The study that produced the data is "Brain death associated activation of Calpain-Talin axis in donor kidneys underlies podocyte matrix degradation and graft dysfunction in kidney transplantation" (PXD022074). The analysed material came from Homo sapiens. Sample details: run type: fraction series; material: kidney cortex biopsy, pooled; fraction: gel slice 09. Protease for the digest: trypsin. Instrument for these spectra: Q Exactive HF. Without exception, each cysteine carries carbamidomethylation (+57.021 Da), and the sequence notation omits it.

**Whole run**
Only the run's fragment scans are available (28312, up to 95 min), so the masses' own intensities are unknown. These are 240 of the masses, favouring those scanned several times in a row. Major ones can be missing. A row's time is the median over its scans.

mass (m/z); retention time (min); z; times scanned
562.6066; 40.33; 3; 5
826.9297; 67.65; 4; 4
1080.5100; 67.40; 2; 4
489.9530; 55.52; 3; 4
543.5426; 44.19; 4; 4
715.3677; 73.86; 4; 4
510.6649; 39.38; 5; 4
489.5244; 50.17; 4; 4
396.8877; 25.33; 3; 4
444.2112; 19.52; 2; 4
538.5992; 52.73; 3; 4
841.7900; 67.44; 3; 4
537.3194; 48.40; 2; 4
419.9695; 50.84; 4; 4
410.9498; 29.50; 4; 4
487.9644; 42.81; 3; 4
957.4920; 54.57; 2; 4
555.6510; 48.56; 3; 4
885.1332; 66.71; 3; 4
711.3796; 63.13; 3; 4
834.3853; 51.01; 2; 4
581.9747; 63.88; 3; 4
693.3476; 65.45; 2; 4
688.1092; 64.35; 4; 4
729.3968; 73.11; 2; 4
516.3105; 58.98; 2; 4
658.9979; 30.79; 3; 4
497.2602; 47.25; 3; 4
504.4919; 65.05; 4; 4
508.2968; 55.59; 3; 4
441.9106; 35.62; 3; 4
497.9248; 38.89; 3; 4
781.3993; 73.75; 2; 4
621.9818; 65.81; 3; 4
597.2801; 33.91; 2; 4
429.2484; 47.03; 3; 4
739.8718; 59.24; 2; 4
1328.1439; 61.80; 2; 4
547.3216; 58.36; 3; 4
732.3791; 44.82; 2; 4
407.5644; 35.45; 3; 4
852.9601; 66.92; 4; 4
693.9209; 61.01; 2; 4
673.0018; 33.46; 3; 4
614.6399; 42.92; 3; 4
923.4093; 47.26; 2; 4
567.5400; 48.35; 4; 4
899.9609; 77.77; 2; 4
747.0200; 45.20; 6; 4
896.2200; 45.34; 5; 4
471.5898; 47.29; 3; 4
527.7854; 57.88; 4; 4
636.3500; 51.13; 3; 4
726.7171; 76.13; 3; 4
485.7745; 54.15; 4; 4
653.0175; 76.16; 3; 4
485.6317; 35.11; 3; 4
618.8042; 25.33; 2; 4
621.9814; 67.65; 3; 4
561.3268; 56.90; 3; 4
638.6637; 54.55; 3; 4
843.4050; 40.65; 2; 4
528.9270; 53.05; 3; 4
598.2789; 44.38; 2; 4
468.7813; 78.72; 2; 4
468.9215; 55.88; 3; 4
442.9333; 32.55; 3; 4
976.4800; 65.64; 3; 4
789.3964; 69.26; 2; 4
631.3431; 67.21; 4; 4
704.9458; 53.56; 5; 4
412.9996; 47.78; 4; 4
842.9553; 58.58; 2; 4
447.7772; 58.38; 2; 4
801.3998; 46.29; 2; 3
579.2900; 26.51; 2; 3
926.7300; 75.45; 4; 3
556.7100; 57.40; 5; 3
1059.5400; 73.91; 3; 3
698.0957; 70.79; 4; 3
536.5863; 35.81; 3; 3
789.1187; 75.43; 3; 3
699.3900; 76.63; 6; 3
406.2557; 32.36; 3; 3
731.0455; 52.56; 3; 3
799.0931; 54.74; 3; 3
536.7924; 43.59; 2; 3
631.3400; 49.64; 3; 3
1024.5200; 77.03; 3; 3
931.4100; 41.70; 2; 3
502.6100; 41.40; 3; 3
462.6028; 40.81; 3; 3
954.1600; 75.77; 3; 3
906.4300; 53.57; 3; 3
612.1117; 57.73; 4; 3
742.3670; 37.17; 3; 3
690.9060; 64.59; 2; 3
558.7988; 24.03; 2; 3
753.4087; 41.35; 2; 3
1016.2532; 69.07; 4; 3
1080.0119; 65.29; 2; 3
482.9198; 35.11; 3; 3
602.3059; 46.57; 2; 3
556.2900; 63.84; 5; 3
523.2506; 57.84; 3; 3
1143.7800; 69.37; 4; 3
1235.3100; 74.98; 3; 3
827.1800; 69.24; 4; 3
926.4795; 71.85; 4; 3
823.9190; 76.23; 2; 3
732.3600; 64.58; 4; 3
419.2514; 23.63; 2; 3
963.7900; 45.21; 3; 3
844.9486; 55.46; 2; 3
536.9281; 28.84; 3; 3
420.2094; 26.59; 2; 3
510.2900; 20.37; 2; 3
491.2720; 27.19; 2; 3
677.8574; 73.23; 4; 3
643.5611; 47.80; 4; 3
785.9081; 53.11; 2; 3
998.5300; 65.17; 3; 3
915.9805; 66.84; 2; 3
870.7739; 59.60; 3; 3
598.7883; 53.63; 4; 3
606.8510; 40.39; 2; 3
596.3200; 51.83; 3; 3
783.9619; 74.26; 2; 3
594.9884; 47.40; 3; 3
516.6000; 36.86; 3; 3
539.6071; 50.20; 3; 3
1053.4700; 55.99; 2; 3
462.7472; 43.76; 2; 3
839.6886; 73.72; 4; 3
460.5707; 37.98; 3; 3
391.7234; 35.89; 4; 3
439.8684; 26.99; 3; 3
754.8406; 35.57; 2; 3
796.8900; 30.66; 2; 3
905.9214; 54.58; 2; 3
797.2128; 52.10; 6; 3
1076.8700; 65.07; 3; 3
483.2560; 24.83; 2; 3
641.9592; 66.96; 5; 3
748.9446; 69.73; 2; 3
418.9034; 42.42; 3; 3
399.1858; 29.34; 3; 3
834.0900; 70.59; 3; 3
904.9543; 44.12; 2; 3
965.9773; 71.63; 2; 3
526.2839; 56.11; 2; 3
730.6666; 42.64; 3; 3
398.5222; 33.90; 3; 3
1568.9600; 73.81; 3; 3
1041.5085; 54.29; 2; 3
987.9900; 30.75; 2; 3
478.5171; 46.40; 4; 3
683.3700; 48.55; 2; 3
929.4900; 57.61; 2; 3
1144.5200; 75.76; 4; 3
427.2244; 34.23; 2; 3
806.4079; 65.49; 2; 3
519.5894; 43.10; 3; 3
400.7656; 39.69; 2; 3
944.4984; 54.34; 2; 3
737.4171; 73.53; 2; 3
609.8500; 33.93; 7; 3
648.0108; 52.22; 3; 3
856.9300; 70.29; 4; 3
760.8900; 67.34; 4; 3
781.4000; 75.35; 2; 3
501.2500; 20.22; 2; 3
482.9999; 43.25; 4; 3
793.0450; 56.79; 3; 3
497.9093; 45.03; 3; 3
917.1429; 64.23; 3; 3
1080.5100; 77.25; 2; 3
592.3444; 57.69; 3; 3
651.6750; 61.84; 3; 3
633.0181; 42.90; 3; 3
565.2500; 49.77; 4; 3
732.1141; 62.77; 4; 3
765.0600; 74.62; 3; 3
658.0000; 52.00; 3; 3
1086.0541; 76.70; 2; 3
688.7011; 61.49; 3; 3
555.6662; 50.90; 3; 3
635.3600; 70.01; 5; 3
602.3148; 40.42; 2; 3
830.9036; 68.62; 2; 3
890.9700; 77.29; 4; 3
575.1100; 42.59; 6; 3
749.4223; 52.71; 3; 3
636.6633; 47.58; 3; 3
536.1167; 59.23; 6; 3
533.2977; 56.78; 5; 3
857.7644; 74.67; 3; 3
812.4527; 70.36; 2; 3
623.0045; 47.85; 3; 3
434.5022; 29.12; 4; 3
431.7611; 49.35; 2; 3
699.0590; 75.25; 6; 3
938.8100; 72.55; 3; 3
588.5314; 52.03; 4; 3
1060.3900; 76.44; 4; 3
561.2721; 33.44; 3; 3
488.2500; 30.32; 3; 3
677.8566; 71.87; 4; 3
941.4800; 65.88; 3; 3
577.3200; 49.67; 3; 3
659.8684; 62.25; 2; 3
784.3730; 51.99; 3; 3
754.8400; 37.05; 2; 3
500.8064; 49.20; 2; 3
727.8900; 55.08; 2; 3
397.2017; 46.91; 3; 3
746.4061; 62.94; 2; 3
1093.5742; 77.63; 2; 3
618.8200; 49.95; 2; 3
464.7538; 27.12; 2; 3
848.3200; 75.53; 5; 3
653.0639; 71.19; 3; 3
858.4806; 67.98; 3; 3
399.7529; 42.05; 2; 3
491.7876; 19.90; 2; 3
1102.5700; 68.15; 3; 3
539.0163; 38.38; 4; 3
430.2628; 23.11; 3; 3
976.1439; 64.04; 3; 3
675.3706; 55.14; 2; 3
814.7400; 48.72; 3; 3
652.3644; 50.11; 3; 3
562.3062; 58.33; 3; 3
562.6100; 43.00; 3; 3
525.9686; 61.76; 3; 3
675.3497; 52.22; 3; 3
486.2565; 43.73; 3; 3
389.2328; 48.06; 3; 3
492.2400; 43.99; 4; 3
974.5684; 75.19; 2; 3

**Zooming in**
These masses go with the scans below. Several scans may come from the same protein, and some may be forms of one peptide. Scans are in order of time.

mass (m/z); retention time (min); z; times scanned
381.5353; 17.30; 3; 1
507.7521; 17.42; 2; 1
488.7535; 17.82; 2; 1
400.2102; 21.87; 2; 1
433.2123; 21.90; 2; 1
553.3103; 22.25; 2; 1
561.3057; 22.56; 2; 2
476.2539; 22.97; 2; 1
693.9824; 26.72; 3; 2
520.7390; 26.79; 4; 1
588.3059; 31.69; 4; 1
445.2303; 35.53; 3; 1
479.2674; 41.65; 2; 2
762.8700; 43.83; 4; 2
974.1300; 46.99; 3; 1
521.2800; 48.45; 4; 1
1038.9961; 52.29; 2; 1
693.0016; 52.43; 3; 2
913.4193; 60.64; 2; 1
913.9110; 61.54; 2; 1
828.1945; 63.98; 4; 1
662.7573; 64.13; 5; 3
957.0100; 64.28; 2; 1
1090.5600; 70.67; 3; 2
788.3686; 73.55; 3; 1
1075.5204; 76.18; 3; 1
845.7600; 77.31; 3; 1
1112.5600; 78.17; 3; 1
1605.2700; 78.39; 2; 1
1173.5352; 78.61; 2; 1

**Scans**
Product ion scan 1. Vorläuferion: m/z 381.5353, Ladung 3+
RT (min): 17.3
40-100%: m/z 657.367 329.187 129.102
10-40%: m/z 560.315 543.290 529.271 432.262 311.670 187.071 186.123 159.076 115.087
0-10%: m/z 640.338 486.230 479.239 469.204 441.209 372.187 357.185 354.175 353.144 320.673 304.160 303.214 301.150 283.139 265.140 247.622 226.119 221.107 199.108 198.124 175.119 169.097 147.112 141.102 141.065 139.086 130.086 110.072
Peak identities: 129.102 (y1-H2O); 130.086 (y1-NH3); 147.112 (y1); 159.076 (DA-CO internal); 169.097 (b2-NH3); 186.123 (b2); 187.071 (DA internal); 198.124 (PQ-CO internal); 226.119 (PQ internal); 283.139 (b3-H2O); 301.150 (b3); 303.214 (y2); 320.673 (y5-NH3^2); 329.187 (y5^2); 354.175 (b4-H2O); 372.187 (b4); 469.204 (b5-NH3); 479.239 (y8^2); 486.230 (b5); 543.290 (y9^2); 560.315 (y4); 640.338 (y5-NH3); 657.367 (y5)
Call: GKDANPQERK (high)

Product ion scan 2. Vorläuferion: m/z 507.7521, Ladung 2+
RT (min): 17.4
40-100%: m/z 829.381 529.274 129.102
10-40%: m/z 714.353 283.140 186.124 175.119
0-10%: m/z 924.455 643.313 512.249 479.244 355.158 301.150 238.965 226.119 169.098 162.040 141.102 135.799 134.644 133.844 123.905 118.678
Compared with scan 1, this peptide measures about 128.09 Da lighter. Shared peaks include that scan's b2 and b3. Shifted by that mass, divided by the ion's charge: that scan's y2 to 175.119 (y1 here), y5 to 529.274 (y4 here), y9^2 to 479.244 (y8^2 here).
Peak identities: 169.098 (b2-NH3); 175.119 (y1); 186.124 (b2); 226.119 (PQ internal); 283.140 (b3-H2O); 301.150 (b3); 355.158 (b4-NH3); 479.244 (y8^2); 512.249 (y4-NH3); 529.274 (y4); 643.313 (y5); 714.353 (y6); 829.381 (y7)
Call: GKDANPQER (high)

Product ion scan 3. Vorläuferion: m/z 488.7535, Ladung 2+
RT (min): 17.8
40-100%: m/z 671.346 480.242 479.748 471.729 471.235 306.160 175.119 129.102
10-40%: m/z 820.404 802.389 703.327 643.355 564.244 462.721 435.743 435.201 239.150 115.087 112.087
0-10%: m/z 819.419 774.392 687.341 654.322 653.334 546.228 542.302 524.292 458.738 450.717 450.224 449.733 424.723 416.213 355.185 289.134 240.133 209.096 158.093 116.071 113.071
Peak identities: 112.087 (immonium R-NH3); 158.093 (y1-NH3); 175.119 (y1); 239.150 (b2-H2O); 240.133 (b2-NH3); 289.134 (y2-NH3); 306.160 (y2); 416.213 (y6-NH3^2); 424.723 (y6^2); 435.201 (y3); 479.748 (p-H2O^2); 480.242 (p-NH3^2); 524.292 (b4-H2O); 542.302 (b4); 546.228 (y4-H2O); 564.244 (y4); 643.355 (a5); 653.334 (b5-H2O); 654.322 (b5-NH3); 671.346 (b5); 774.392 (a6); 802.389 (b6)
Call: QKREEMR (high)

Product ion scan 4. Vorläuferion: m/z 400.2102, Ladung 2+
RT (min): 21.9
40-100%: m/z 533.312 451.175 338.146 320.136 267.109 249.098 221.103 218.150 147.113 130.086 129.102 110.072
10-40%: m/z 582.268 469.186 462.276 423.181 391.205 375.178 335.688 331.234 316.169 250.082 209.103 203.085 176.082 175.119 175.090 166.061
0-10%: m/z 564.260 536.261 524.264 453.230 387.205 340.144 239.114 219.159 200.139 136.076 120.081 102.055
Peak identities: 102.055 (a1); 110.072 (immonium H); 129.102 (y1-H2O); 130.086 (y1-NH3); 147.113 (y1); 175.090 (AM-CO internal); 200.139 (y2-H2O); 203.085 (AM internal); 209.103 (HA internal); 218.150 (y2); 239.114 (a2); 249.098 (b2-H2O); 267.109 (b2); 316.169 (AML internal); 320.136 (b3-H2O); 331.234 (y3); 335.688 (y6^2); 338.146 (b3); 340.144 (HAM internal); 387.205 (AMLA internal); 391.205 (p-H2O^2); 451.175 (b4-H2O); 453.230 (HAML internal); 462.276 (y4); 469.186 (b4); 533.312 (y5); 564.260 (b5-H2O); 582.268 (b5)
Call: EHAMLAK (high)

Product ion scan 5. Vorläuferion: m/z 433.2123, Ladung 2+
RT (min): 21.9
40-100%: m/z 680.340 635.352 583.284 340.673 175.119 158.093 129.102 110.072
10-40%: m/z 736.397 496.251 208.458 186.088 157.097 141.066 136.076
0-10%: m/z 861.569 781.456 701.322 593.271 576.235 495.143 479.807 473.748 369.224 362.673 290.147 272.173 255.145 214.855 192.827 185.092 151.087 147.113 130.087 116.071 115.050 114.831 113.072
Peak identities: 136.076 (immonium Y); 157.097 (PS-CO internal); 158.093 (a2); 175.119 (y1); 185.092 (PS internal); 186.088 (b2); 255.145 (a3); 340.673 (y6^2); 496.251 (y4); 583.284 (y5); 680.340 (y6)
Call: NAPSAYSR (high)

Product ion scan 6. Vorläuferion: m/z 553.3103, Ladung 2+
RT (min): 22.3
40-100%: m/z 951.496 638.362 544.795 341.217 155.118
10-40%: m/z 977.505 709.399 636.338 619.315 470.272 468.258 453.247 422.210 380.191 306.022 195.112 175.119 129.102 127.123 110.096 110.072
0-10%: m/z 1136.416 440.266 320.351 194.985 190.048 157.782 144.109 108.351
Peak identities: 127.123 (a1); 155.118 (b1); 175.119 (y1); 195.112 (b2-NH3); 380.191 (b4-NH3); 453.247 (y4-NH3); 468.258 (b5); 470.272 (y4); 544.795 (p-NH3^2); 619.315 (b7-NH3); 638.362 (y6); 709.399 (y7); 951.496 (y10)
Call: (+26.02)-KGGQAPAPPTR (fairly high)

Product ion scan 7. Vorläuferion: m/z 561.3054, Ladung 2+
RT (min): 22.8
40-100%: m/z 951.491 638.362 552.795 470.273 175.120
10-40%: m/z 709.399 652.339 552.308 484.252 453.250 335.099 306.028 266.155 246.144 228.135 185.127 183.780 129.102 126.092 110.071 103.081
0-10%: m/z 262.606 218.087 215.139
Compared with scan 6, the neutral mass is about 15.99 Da heavier. Shared peaks include scan 6's y1, y4, y6, y7 and y10. Moved by the same mass: scan 6's b5 to 484.252.
Peak identities: 175.120 (y1); 228.135 (b2); 453.250 (y4-NH3); 470.273 (y4); 484.252 (b5); 552.308 (p-H2O^2); 552.795 (p-NH3^2); 638.362 (y6); 652.339 (b7); 709.399 (y7); 951.491 (y10)
Call: (+42.01)-KGGQAPAPPTR (fairly high)

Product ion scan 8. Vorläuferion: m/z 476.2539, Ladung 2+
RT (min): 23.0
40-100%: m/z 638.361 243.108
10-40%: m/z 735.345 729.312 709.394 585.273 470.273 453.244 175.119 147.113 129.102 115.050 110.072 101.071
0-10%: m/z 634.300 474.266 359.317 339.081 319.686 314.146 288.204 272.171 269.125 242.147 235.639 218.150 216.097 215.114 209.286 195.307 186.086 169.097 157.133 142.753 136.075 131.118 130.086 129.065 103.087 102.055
Against scan 6, the neutral mass is about 154.11 Da lighter. The peaks in common include scan 6's y1, y4, y6 and y7. Shifted by that mass: that scan's b5 to 314.146 (b4 here).
Peak identities: 101.071 (immonium Q); 115.050 (b2); 169.097 (AP internal); 175.119 (y1); 186.086 (GQ internal); 215.114 (a3); 243.108 (b3); 314.146 (b4); 319.686 (y6^2); 453.244 (y4-NH3); 470.273 (y4); 638.361 (y6); 709.394 (y7)
Call: GGQAPAPPTR (high)

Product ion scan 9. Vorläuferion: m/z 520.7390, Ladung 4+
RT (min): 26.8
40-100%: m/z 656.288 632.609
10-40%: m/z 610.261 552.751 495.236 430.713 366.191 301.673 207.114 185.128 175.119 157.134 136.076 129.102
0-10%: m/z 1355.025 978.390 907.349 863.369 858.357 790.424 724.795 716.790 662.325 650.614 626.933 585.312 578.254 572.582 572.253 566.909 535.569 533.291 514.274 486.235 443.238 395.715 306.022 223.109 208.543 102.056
Peak identities: 102.056 (immonium E); 136.076 (immonium Y); 157.134 (a2); 175.119 (y1); 185.128 (b2); 301.673 (y5^2); 366.191 (y6^2); 430.713 (y7^2); 443.238 (y3-NH3); 486.235 (y8-H2O^2); 495.236 (y8^2); 514.274 (y4-NH3); 535.569 (y13^3); 552.751 (y9^2); 578.254 (y14^3); 585.312 (y5-NH3); 610.261 (y10^2); 632.609 (y15^3); 656.288 (y16^3); 724.795 (y12^2); 858.357 (y14-NH3^2)
Call: IAYQRNDDDEEEAARER (high)

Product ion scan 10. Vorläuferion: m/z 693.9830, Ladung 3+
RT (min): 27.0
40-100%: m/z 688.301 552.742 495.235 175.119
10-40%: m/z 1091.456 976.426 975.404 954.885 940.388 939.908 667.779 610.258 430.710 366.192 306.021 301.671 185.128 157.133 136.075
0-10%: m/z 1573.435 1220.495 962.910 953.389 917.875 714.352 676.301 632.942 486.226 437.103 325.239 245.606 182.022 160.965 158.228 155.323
Same neutral mass as scan 9, in a different charge state and at about the same time. Shared peaks include scan 9's b2, y1, y5^2, y6^2, y7^2, y8^2, y9^2 and y10^2.
Peak identities: 136.075 (immonium Y); 157.133 (a2); 175.119 (y1); 185.128 (b2); 301.671 (y5^2); 366.192 (y6^2); 430.710 (y7^2); 486.226 (y8-H2O^2); 495.235 (y8^2); 552.742 (y9^2); 610.258 (y10^2); 667.779 (y11^2); 688.301 (p-NH3^3); 714.352 (y6-NH3); 939.908 (y15-NH3^2); 975.404 (y16-NH3^2); 976.426 (b8); 1091.456 (b9); 1220.495 (b10)
Call: IAYQRNDDDEEEAARER (high)

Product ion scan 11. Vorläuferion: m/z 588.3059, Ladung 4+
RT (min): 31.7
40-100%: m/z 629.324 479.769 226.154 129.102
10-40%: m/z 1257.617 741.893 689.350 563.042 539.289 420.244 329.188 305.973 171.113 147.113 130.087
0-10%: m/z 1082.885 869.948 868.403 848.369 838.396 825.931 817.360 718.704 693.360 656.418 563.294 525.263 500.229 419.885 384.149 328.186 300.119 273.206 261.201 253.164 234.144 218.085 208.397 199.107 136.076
Peak identities: 129.102 (y1-H2O); 130.087 (y1-NH3); 147.113 (y1); 171.113 (a2); 199.107 (b2); 226.154 (PK internal); 234.144 (y2); 300.119 (PSD internal); 384.149 (PDGN internal); 419.885 (y12^3); 420.244 (y4); 479.769 (y9^2); 525.263 (PKPSD internal); 563.042 (y22^4); 563.294 (y22^4 13C); 629.324 (y12^2); 689.350 (y7); 693.360 (y13^2); 741.893 (y14^2); 825.931 (y16^2); 868.403 (b9)
Call: TPDGNKSPAPKPSDLRPGDVSSK (fairly high)

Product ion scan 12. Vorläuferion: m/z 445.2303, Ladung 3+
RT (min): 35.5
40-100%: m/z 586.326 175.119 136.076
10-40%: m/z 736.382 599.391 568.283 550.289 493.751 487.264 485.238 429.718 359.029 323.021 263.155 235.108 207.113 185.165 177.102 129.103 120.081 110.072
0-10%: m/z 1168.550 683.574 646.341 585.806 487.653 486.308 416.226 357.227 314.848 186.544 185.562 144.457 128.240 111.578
Peak identities: 110.072 (immonium H); 120.081 (immonium F); 136.076 (immonium Y); 175.119 (y1); 207.113 (a2); 235.108 (b2); 263.155 (y4^2); 429.718 (y7^2); 485.238 (y8-NH3^2); 493.751 (y8^2); 550.289 (y9^2); 585.806 (y10^2)
Call: YALQFADGHRR (high)

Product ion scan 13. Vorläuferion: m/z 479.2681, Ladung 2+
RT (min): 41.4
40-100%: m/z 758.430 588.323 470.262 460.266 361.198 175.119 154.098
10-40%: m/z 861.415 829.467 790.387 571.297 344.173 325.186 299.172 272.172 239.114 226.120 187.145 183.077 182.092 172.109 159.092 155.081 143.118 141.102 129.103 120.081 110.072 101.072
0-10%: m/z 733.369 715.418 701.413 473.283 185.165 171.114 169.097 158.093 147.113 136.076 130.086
Peak identities: 101.072 (a1); 143.118 (GL-CO internal); 158.093 (y1-NH3); 159.092 (immonium W); 171.114 (GL internal); 172.109 (a2); 175.119 (y1); 182.092 (b2-H2O); 183.077 (b2-NH3); 239.114 (b3-H2O); 299.172 (GLQ internal); 344.173 (y2-NH3); 361.198 (y2); 460.266 (y3); 470.262 (p-H2O^2); 571.297 (y4-NH3); 588.323 (y4); 701.413 (y5); 758.430 (y6); 829.467 (y7)
Call: QAGLQVWR (high)

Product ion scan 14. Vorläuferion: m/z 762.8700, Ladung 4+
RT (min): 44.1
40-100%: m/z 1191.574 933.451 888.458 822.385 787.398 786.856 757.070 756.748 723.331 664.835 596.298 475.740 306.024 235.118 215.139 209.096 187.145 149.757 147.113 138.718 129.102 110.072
Peak identities: 110.072 (immonium H); 129.102 (y1-H2O); 147.113 (y1); 235.118 (HP internal); 596.298 (y10^2); 664.835 (y11^2); 723.331 (b6); 786.856 (y13^2); 822.385 (y14^2); 933.451 (b8); 1191.574 (y10)
Call: KDYQTSPLLETQAEDHPPRLYGCSNK selected as M+1 (fairly high)

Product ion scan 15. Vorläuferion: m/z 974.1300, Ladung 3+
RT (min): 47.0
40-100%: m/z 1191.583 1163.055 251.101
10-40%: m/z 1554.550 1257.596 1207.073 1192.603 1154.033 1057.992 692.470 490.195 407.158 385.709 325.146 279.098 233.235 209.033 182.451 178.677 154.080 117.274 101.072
Peak identities: 101.072 (immonium Q); 251.101 (a2); 279.098 (b2); 407.158 (b3); 490.195 (b4-H2O); 1057.992 (y18^2); 1154.033 (y20-H2O^2); 1163.055 (y20^2); 1191.583 (y10)
Call: DYQTSPLLETQAEDHPPRLYGCSNK selected as M+1 (low)

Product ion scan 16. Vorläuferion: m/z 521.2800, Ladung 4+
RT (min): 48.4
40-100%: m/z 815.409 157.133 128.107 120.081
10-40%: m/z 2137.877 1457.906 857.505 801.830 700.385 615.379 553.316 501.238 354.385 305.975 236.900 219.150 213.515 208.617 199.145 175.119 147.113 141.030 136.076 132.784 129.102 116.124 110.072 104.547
Peak identities: none made
Call: unknown

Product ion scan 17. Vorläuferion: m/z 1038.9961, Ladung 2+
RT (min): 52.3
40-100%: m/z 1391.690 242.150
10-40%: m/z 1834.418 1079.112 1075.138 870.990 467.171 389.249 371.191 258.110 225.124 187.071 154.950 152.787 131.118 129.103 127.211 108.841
Peak identities: 129.103 (y1-H2O); 187.071 (EG internal); 225.124 (b2-NH3); 242.150 (b2); 258.110 (QE internal); 371.191 (b3); 389.249 (y4); 1391.690 (y12)
Call: IQEGEEPEEFWNSLGGKK (low)

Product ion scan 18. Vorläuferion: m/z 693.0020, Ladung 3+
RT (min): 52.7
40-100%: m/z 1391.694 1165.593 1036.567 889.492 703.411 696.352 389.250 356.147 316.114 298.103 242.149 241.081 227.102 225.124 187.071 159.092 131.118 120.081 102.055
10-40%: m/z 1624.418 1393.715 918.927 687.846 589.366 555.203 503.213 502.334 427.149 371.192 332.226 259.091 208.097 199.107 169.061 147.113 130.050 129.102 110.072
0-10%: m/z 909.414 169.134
Peak identities: 102.055 (immonium E); 120.081 (immonium F); 129.102 (y1-H2O); 147.113 (y1); 159.092 (immonium W); 169.061 (EG-H2O internal); 187.071 (EG internal); 199.107 (EP-CO internal); 225.124 (b2-NH3); 227.102 (EP internal); 241.081 (EE-H2O internal); 242.149 (b2); 259.091 (EE internal); 298.103 (EGE-H2O internal); 316.114 (EGE internal); 332.226 (y3); 356.147 (EEP internal); 371.192 (b3); 389.250 (y4); 502.334 (y5); 503.213 (PEEF internal); 589.366 (y6); 687.846 (y12-NH3^2); 696.352 (y12^2); 703.411 (y7); 889.492 (y8); 909.414 (y16-H2O^2); 1036.567 (y9); 1165.593 (y10); 1391.694 (y12)
Call: IQEGEEPEEFWNSLGGKK (high)

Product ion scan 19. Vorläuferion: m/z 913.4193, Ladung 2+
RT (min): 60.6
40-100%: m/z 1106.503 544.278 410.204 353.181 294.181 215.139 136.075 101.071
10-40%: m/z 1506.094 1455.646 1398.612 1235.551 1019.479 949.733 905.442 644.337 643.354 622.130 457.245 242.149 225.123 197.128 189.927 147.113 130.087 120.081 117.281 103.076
Peak identities: 101.071 (immonium Q); 120.081 (immonium F); 130.087 (y1-NH3); 136.075 (immonium Y); 147.113 (y1); 215.139 (a2); 225.123 (b2-H2O); 242.149 (LQ internal); 294.181 (y2); 353.181 (b3-H2O); 410.204 (b4-H2O); 457.245 (y3); 544.278 (y4); 643.354 (y5); 905.442 (y7); 1019.479 (y8); 1106.503 (y9); 1235.551 (y10); 1398.612 (y11); 1455.646 (y12)
Call: ELQGYESNDFVSYFK (high)

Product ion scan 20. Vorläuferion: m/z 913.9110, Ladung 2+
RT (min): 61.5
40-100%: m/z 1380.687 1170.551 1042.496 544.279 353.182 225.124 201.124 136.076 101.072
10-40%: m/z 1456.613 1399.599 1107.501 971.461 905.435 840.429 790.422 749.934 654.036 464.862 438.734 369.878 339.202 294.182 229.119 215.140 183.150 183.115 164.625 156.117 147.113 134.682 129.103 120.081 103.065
Against scan 19, the neutral mass is about 0.98 Da heavier. The peaks in common include that scan's y1, y2, y4 and y7. Shifted by that mass: scan 19's y9 to 1107.501, y11 to 1399.599, y12 to 1456.613.
Peak identities: 101.072 (immonium Q); 120.081 (immonium F); 129.103 (y1-H2O); 136.076 (immonium Y); 147.113 (y1); 215.140 (a2); 225.124 (b2-H2O); 294.182 (y2); 353.182 (b3-H2O); 544.279 (y4); 790.422 (y6); 905.435 (y7); 1107.501 (y9); 1399.599 (y11); 1456.613 (y12)
Call: ELQGYESN(+0.98)DFVSYFK (high)

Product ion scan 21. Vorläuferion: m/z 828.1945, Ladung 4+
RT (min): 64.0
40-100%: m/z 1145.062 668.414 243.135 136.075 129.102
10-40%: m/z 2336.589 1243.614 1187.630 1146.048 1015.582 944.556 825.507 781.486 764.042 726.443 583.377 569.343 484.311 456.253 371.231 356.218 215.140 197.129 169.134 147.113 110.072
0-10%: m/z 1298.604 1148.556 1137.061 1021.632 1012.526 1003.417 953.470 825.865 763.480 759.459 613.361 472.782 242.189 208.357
Peak identities: 110.072 (immonium H); 129.102 (y1-H2O); 136.075 (immonium Y); 147.113 (y1); 169.134 (VP-CO internal); 197.129 (VP internal); 215.140 (a2); 243.135 (b2); 356.218 (LEL internal); 371.231 (b3); 456.253 (y4); 472.782 (y8^2); 484.311 (b4); 569.343 (y5); 613.361 (b5); 668.414 (y6); 726.443 (b6); 763.480 (y7-H2O); 781.486 (y7); 825.507 (b7); 944.556 (y8); 953.470 (y17^2); 1012.526 (b18^2); 1015.582 (y9); 1021.632 (b9); 1145.062 (y21^2); 1187.630 (y11)
Call: IEKLELVPVPQSAHGDFYVGDAYLVLHTAK (high)

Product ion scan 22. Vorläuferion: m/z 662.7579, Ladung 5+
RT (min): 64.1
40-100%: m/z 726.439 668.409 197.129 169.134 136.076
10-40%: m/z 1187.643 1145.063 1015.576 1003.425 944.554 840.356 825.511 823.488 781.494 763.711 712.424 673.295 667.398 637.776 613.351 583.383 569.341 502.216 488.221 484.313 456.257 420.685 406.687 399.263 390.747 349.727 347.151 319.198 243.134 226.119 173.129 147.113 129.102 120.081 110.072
The same neutral mass as scan 21, in a different charge state and at about the same time. The peaks in common include scan 21's y1, y4, y5, y6, y7, y8, y11 and y21^2.
Peak identities: 110.072 (immonium H); 120.081 (immonium F); 129.102 (y1-H2O); 136.076 (immonium Y); 147.113 (y1); 169.134 (VP-CO internal); 197.129 (VP internal); 226.119 (PQ internal); 243.134 (b2); 319.198 (y3); 456.257 (y4); 484.313 (b4); 569.341 (y5); 613.351 (b5); 668.409 (y6); 726.439 (b6); 763.711 (y21^3); 781.494 (y7); 825.511 (b7); 944.554 (y8); 1145.063 (y21^2); 1187.643 (y11)
Call: IEKLELVPVPQSAHGDFYVGDAYLVLHTAK (high)

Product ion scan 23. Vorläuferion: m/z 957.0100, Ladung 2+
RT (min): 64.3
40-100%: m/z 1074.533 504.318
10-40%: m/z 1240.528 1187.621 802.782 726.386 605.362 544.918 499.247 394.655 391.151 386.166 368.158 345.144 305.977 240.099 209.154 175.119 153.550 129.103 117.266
Peak identities: 129.103 (y1-H2O); 240.099 (b2-H2O); 368.158 (b3-H2O); 386.166 (b3); 499.247 (b4); 504.318 (y4); 605.362 (y5); 726.386 (b6); 1074.533 (y10); 1187.621 (y11)
Call: (+42.01)-NTQIQVLPEGGETPIFK (low)

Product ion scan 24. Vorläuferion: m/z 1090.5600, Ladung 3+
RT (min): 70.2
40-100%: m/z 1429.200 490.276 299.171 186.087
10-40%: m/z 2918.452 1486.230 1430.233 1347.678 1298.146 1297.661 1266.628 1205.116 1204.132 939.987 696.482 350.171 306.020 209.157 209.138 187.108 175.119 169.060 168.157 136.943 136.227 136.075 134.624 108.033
Peak identities: 136.075 (immonium Y); 169.060 (b2-NH3); 175.119 (y1); 186.087 (b2); 299.171 (b3); 1347.678 (y24^2); 1429.200 (y25^2)
Call: GQIIYTWQGANATRDELTTSAFLTVQLDR selected as M+1 (low)

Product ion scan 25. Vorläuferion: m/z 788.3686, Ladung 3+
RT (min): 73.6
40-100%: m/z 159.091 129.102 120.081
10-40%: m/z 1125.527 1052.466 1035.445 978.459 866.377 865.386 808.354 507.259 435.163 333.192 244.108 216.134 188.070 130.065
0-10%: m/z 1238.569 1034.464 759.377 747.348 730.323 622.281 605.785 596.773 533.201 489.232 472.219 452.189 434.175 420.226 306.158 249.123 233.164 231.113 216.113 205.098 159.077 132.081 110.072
Peak identities: 110.072 (immonium H); 120.081 (immonium F); 159.077 (TG internal); 159.091 (immonium W); 205.098 (y1); 216.113 (GW-CO internal); 216.134 (SK internal); 231.113 (TF-H2O internal); 244.108 (GW internal); 249.123 (TF internal); 333.192 (y2); 420.226 (y3); 434.175 (b4-H2O); 435.163 (b4-NH3); 452.189 (b4); 472.219 (LGWD internal); 489.232 (b9-H2O^2); 507.259 (y4); 622.281 (y5); 730.323 (b7-NH3); 747.348 (b7); 808.354 (y6); 865.386 (y7); 978.459 (y8); 1034.464 (b10-H2O); 1035.445 (b10-NH3); 1052.466 (b10); 1125.527 (y9); 1238.569 (b11)
Call: QGHEPPTFTGWFLGWDSSKW (high)

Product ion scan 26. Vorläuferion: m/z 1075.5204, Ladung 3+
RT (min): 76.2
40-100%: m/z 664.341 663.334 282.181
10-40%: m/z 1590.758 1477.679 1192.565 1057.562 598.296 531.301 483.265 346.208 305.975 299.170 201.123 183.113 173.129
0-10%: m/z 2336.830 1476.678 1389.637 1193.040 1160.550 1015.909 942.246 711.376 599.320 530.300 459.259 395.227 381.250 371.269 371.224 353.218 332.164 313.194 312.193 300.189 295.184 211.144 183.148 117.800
Peak identities: 173.129 (a2); 183.113 (b2-H2O); 201.123 (b2); 282.181 (b3-H2O); 300.189 (b3); 332.164 (AM(+15.99)L internal); 346.208 (y4); 381.250 (b4-H2O); 483.265 (y5); 598.296 (y6); 711.376 (y7); 1389.637 (y12); 1476.678 (y13)
Call: VTVVAEENPFSMAM(+15.99)LLSEECFILDHGAAK (low); or VTVVAEENPFSM(+15.99)AMLLSEECFILDHGAAK (low)
The site of the modification is ambiguous.

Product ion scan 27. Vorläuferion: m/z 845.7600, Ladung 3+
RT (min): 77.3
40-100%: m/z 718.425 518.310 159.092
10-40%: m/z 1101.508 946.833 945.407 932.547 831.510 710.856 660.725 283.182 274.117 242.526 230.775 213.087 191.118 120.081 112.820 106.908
Peak identities: 120.081 (immonium F); 159.092 (immonium W); 191.118 (a2); 274.117 (SW internal); 518.310 (y4); 718.425 (y6); 831.510 (y7); 932.547 (y8); 945.407 (b8); 1101.508 (b10)
Call: AFSELMEHGVVSWETLSIPFVR selected as M+1 (fairly high)

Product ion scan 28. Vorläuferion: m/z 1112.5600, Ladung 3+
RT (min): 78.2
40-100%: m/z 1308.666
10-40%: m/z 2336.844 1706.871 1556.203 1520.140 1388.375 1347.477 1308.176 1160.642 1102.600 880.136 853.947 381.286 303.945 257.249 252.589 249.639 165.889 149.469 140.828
Peak identities: 853.947 (y15^2); 1102.600 (y19^2); 1308.176 (y23^2); 1308.666 (y23^2 13C); 1706.871 (y15)
Call: LGFSNSN(+0.98)PAQDLERVPPGLLALDNMLYFSR (very low); or LGFSN(+0.98)SNPAQDLERVPPGLLALDNMLYFSR (very low); or LGFSNSNPAQDLERVPPGLLALDNMLYFSR selected as M+1 (very low)
The 1 Da shift has two readings: isotope or deamidation.

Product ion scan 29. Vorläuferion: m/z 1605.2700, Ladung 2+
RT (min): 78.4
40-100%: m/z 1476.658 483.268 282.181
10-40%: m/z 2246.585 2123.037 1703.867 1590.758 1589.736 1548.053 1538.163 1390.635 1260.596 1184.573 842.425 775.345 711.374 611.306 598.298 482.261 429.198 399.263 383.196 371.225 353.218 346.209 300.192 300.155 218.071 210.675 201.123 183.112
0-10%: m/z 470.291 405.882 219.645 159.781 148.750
Peak identities: 183.112 (b2-H2O); 201.123 (b2); 282.181 (b3-H2O); 300.155 (VAE internal); 300.192 (b3); 346.209 (y4); 399.263 (b4); 429.198 (VAEE internal); 470.291 (b5); 483.268 (y5); 598.298 (y6); 711.374 (y7); 842.425 (b8); 1260.596 (y11); 1476.658 (y13); 1589.736 (y14); 2123.037 (y19)
Call: VTVVAEENPFSMAMLLSEECFILDHGAAK selected as M+1 (fairly high)

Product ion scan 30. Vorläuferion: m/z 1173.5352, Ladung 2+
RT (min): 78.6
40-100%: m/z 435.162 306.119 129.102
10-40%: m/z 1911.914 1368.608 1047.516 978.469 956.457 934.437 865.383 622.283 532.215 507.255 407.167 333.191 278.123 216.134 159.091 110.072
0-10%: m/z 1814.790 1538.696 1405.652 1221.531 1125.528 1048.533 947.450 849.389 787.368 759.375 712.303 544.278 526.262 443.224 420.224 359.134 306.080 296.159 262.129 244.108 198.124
Relative to scan 25, the neutral mass is about 17.03 Da lighter. The peaks in common include that scan's y2, y3, y4, y5, y7, y8 and y9. Shifted by that mass: that scan's b4 to 435.162, b11 to 1221.531.
Peak identities: 110.072 (immonium H); 159.091 (immonium W); 198.124 (SK-H2O internal); 216.134 (SK internal); 244.108 (GW internal); 278.123 (a3); 296.159 (PPT internal); 306.119 (b3); 333.191 (y2); 359.134 (GWD internal); 407.167 (a4); 420.224 (y3); 435.162 (b4); 507.255 (y4); 532.215 (b5); 544.278 (PPTFT internal); 622.283 (y5); 712.303 (b7-H2O); 865.383 (y7); 947.450 (y16-H2O^2); 956.457 (y16^2); 978.469 (y8); 1125.528 (y9); 1221.531 (b11); 1368.608 (b12); 1538.696 (b14); 1911.914 (y16)
Call: (-17.03)-QGHEPPTFTGWFLGWDSSKW (high)

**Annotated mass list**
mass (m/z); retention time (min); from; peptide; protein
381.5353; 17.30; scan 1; GKDANPQERK; SCIN
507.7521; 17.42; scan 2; GKDANPQER; SCIN
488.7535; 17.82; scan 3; QKREEMR; CALD1
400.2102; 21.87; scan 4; EHAMLAK; GSPT1 (or a close relative)
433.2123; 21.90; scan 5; NAPSAYSR; ELMO3
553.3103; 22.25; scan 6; (+26.02)-KGGQAPAPPTR; SCIN
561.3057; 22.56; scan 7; (+42.01)-KGGQAPAPPTR; SCIN
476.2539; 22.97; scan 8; GGQAPAPPTR; SCIN
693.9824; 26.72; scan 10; IAYQRNDDDEEEAARER; CALD1
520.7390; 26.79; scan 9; IAYQRNDDDEEEAARER; CALD1
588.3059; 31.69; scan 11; TPDGNKSPAPKPSDLRPGDVSSK; CALD1
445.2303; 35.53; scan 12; YALQFADGHRR; ELMO3
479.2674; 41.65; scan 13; QAGLQVWR; SCIN
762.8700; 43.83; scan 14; KDYQTSPLLETQAEDHPPRLYGCSNK selected as M+1; SCIN
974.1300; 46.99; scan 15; DYQTSPLLETQAEDHPPRLYGCSNK selected as M+1 (uncertain); SCIN, if the peptide is right
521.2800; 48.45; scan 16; unassigned; -
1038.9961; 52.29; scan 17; IQEGEEPEEFWNSLGGKK (uncertain); SCIN, if the peptide is right
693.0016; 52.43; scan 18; IQEGEEPEEFWNSLGGKK; SCIN
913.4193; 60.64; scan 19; ELQGYESNDFVSYFK; SCIN
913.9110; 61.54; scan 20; ELQGYESN(+0.98)DFVSYFK; SCIN
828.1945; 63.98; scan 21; IEKLELVPVPQSAHGDFYVGDAYLVLHTAK; SCIN
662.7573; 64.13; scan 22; IEKLELVPVPQSAHGDFYVGDAYLVLHTAK; SCIN
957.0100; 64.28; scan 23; (+42.01)-NTQIQVLPEGGETPIFK (only a guess); SCIN, if the peptide is right
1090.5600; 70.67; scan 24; GQIIYTWQGANATRDELTTSAFLTVQLDR selected as M+1 (uncertain); SCIN, if the peptide is right
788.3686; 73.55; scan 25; QGHEPPTFTGWFLGWDSSKW; SCIN
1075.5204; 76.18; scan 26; VTVVAEENPFSMAM(+15.99)LLSEECFILDHGAAK (site uncertain); SCIN
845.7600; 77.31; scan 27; AFSELMEHGVVSWETLSIPFVR selected as M+1; ELMO3
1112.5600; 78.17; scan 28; LGFSNSN(+0.98)PAQDLERVPPGLLALDNMLYFSR (only a guess); ELMO3, if the peptide is right
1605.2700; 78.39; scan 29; VTVVAEENPFSMAMLLSEECFILDHGAAK selected as M+1; SCIN
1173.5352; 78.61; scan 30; (-17.03)-QGHEPPTFTGWFLGWDSSKW; SCIN

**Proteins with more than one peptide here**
- Scans 1, 2, 6, 7, 8, 13, 14, 18, 19, 20, 21, 22, 25, 26, 29 and 30: 11 peptides of Scinderin (SCIN, Q9Y6U3). These scans cover residues 16-53, 98-112, 263-291, 298-307, 501-511, 580-622 and 696-715 of its 715 residues. Scans 15, 17, 23 and 24 may belong here too.
- Scans 3, 9, 10 and 11: 3 peptides of Caldesmon (CALD1, Q05682). These scans cover residues 13-19, 25-41 and 753-775 of its 793 residues.
- Scans 5, 12 and 27: 3 peptides of Engulfment and cell motility protein 3 (ELMO3, Q96BJ8). These scans cover residues 49-59, 149-170 and 377-384 of its 720 residues. Scan 28 may belong here too.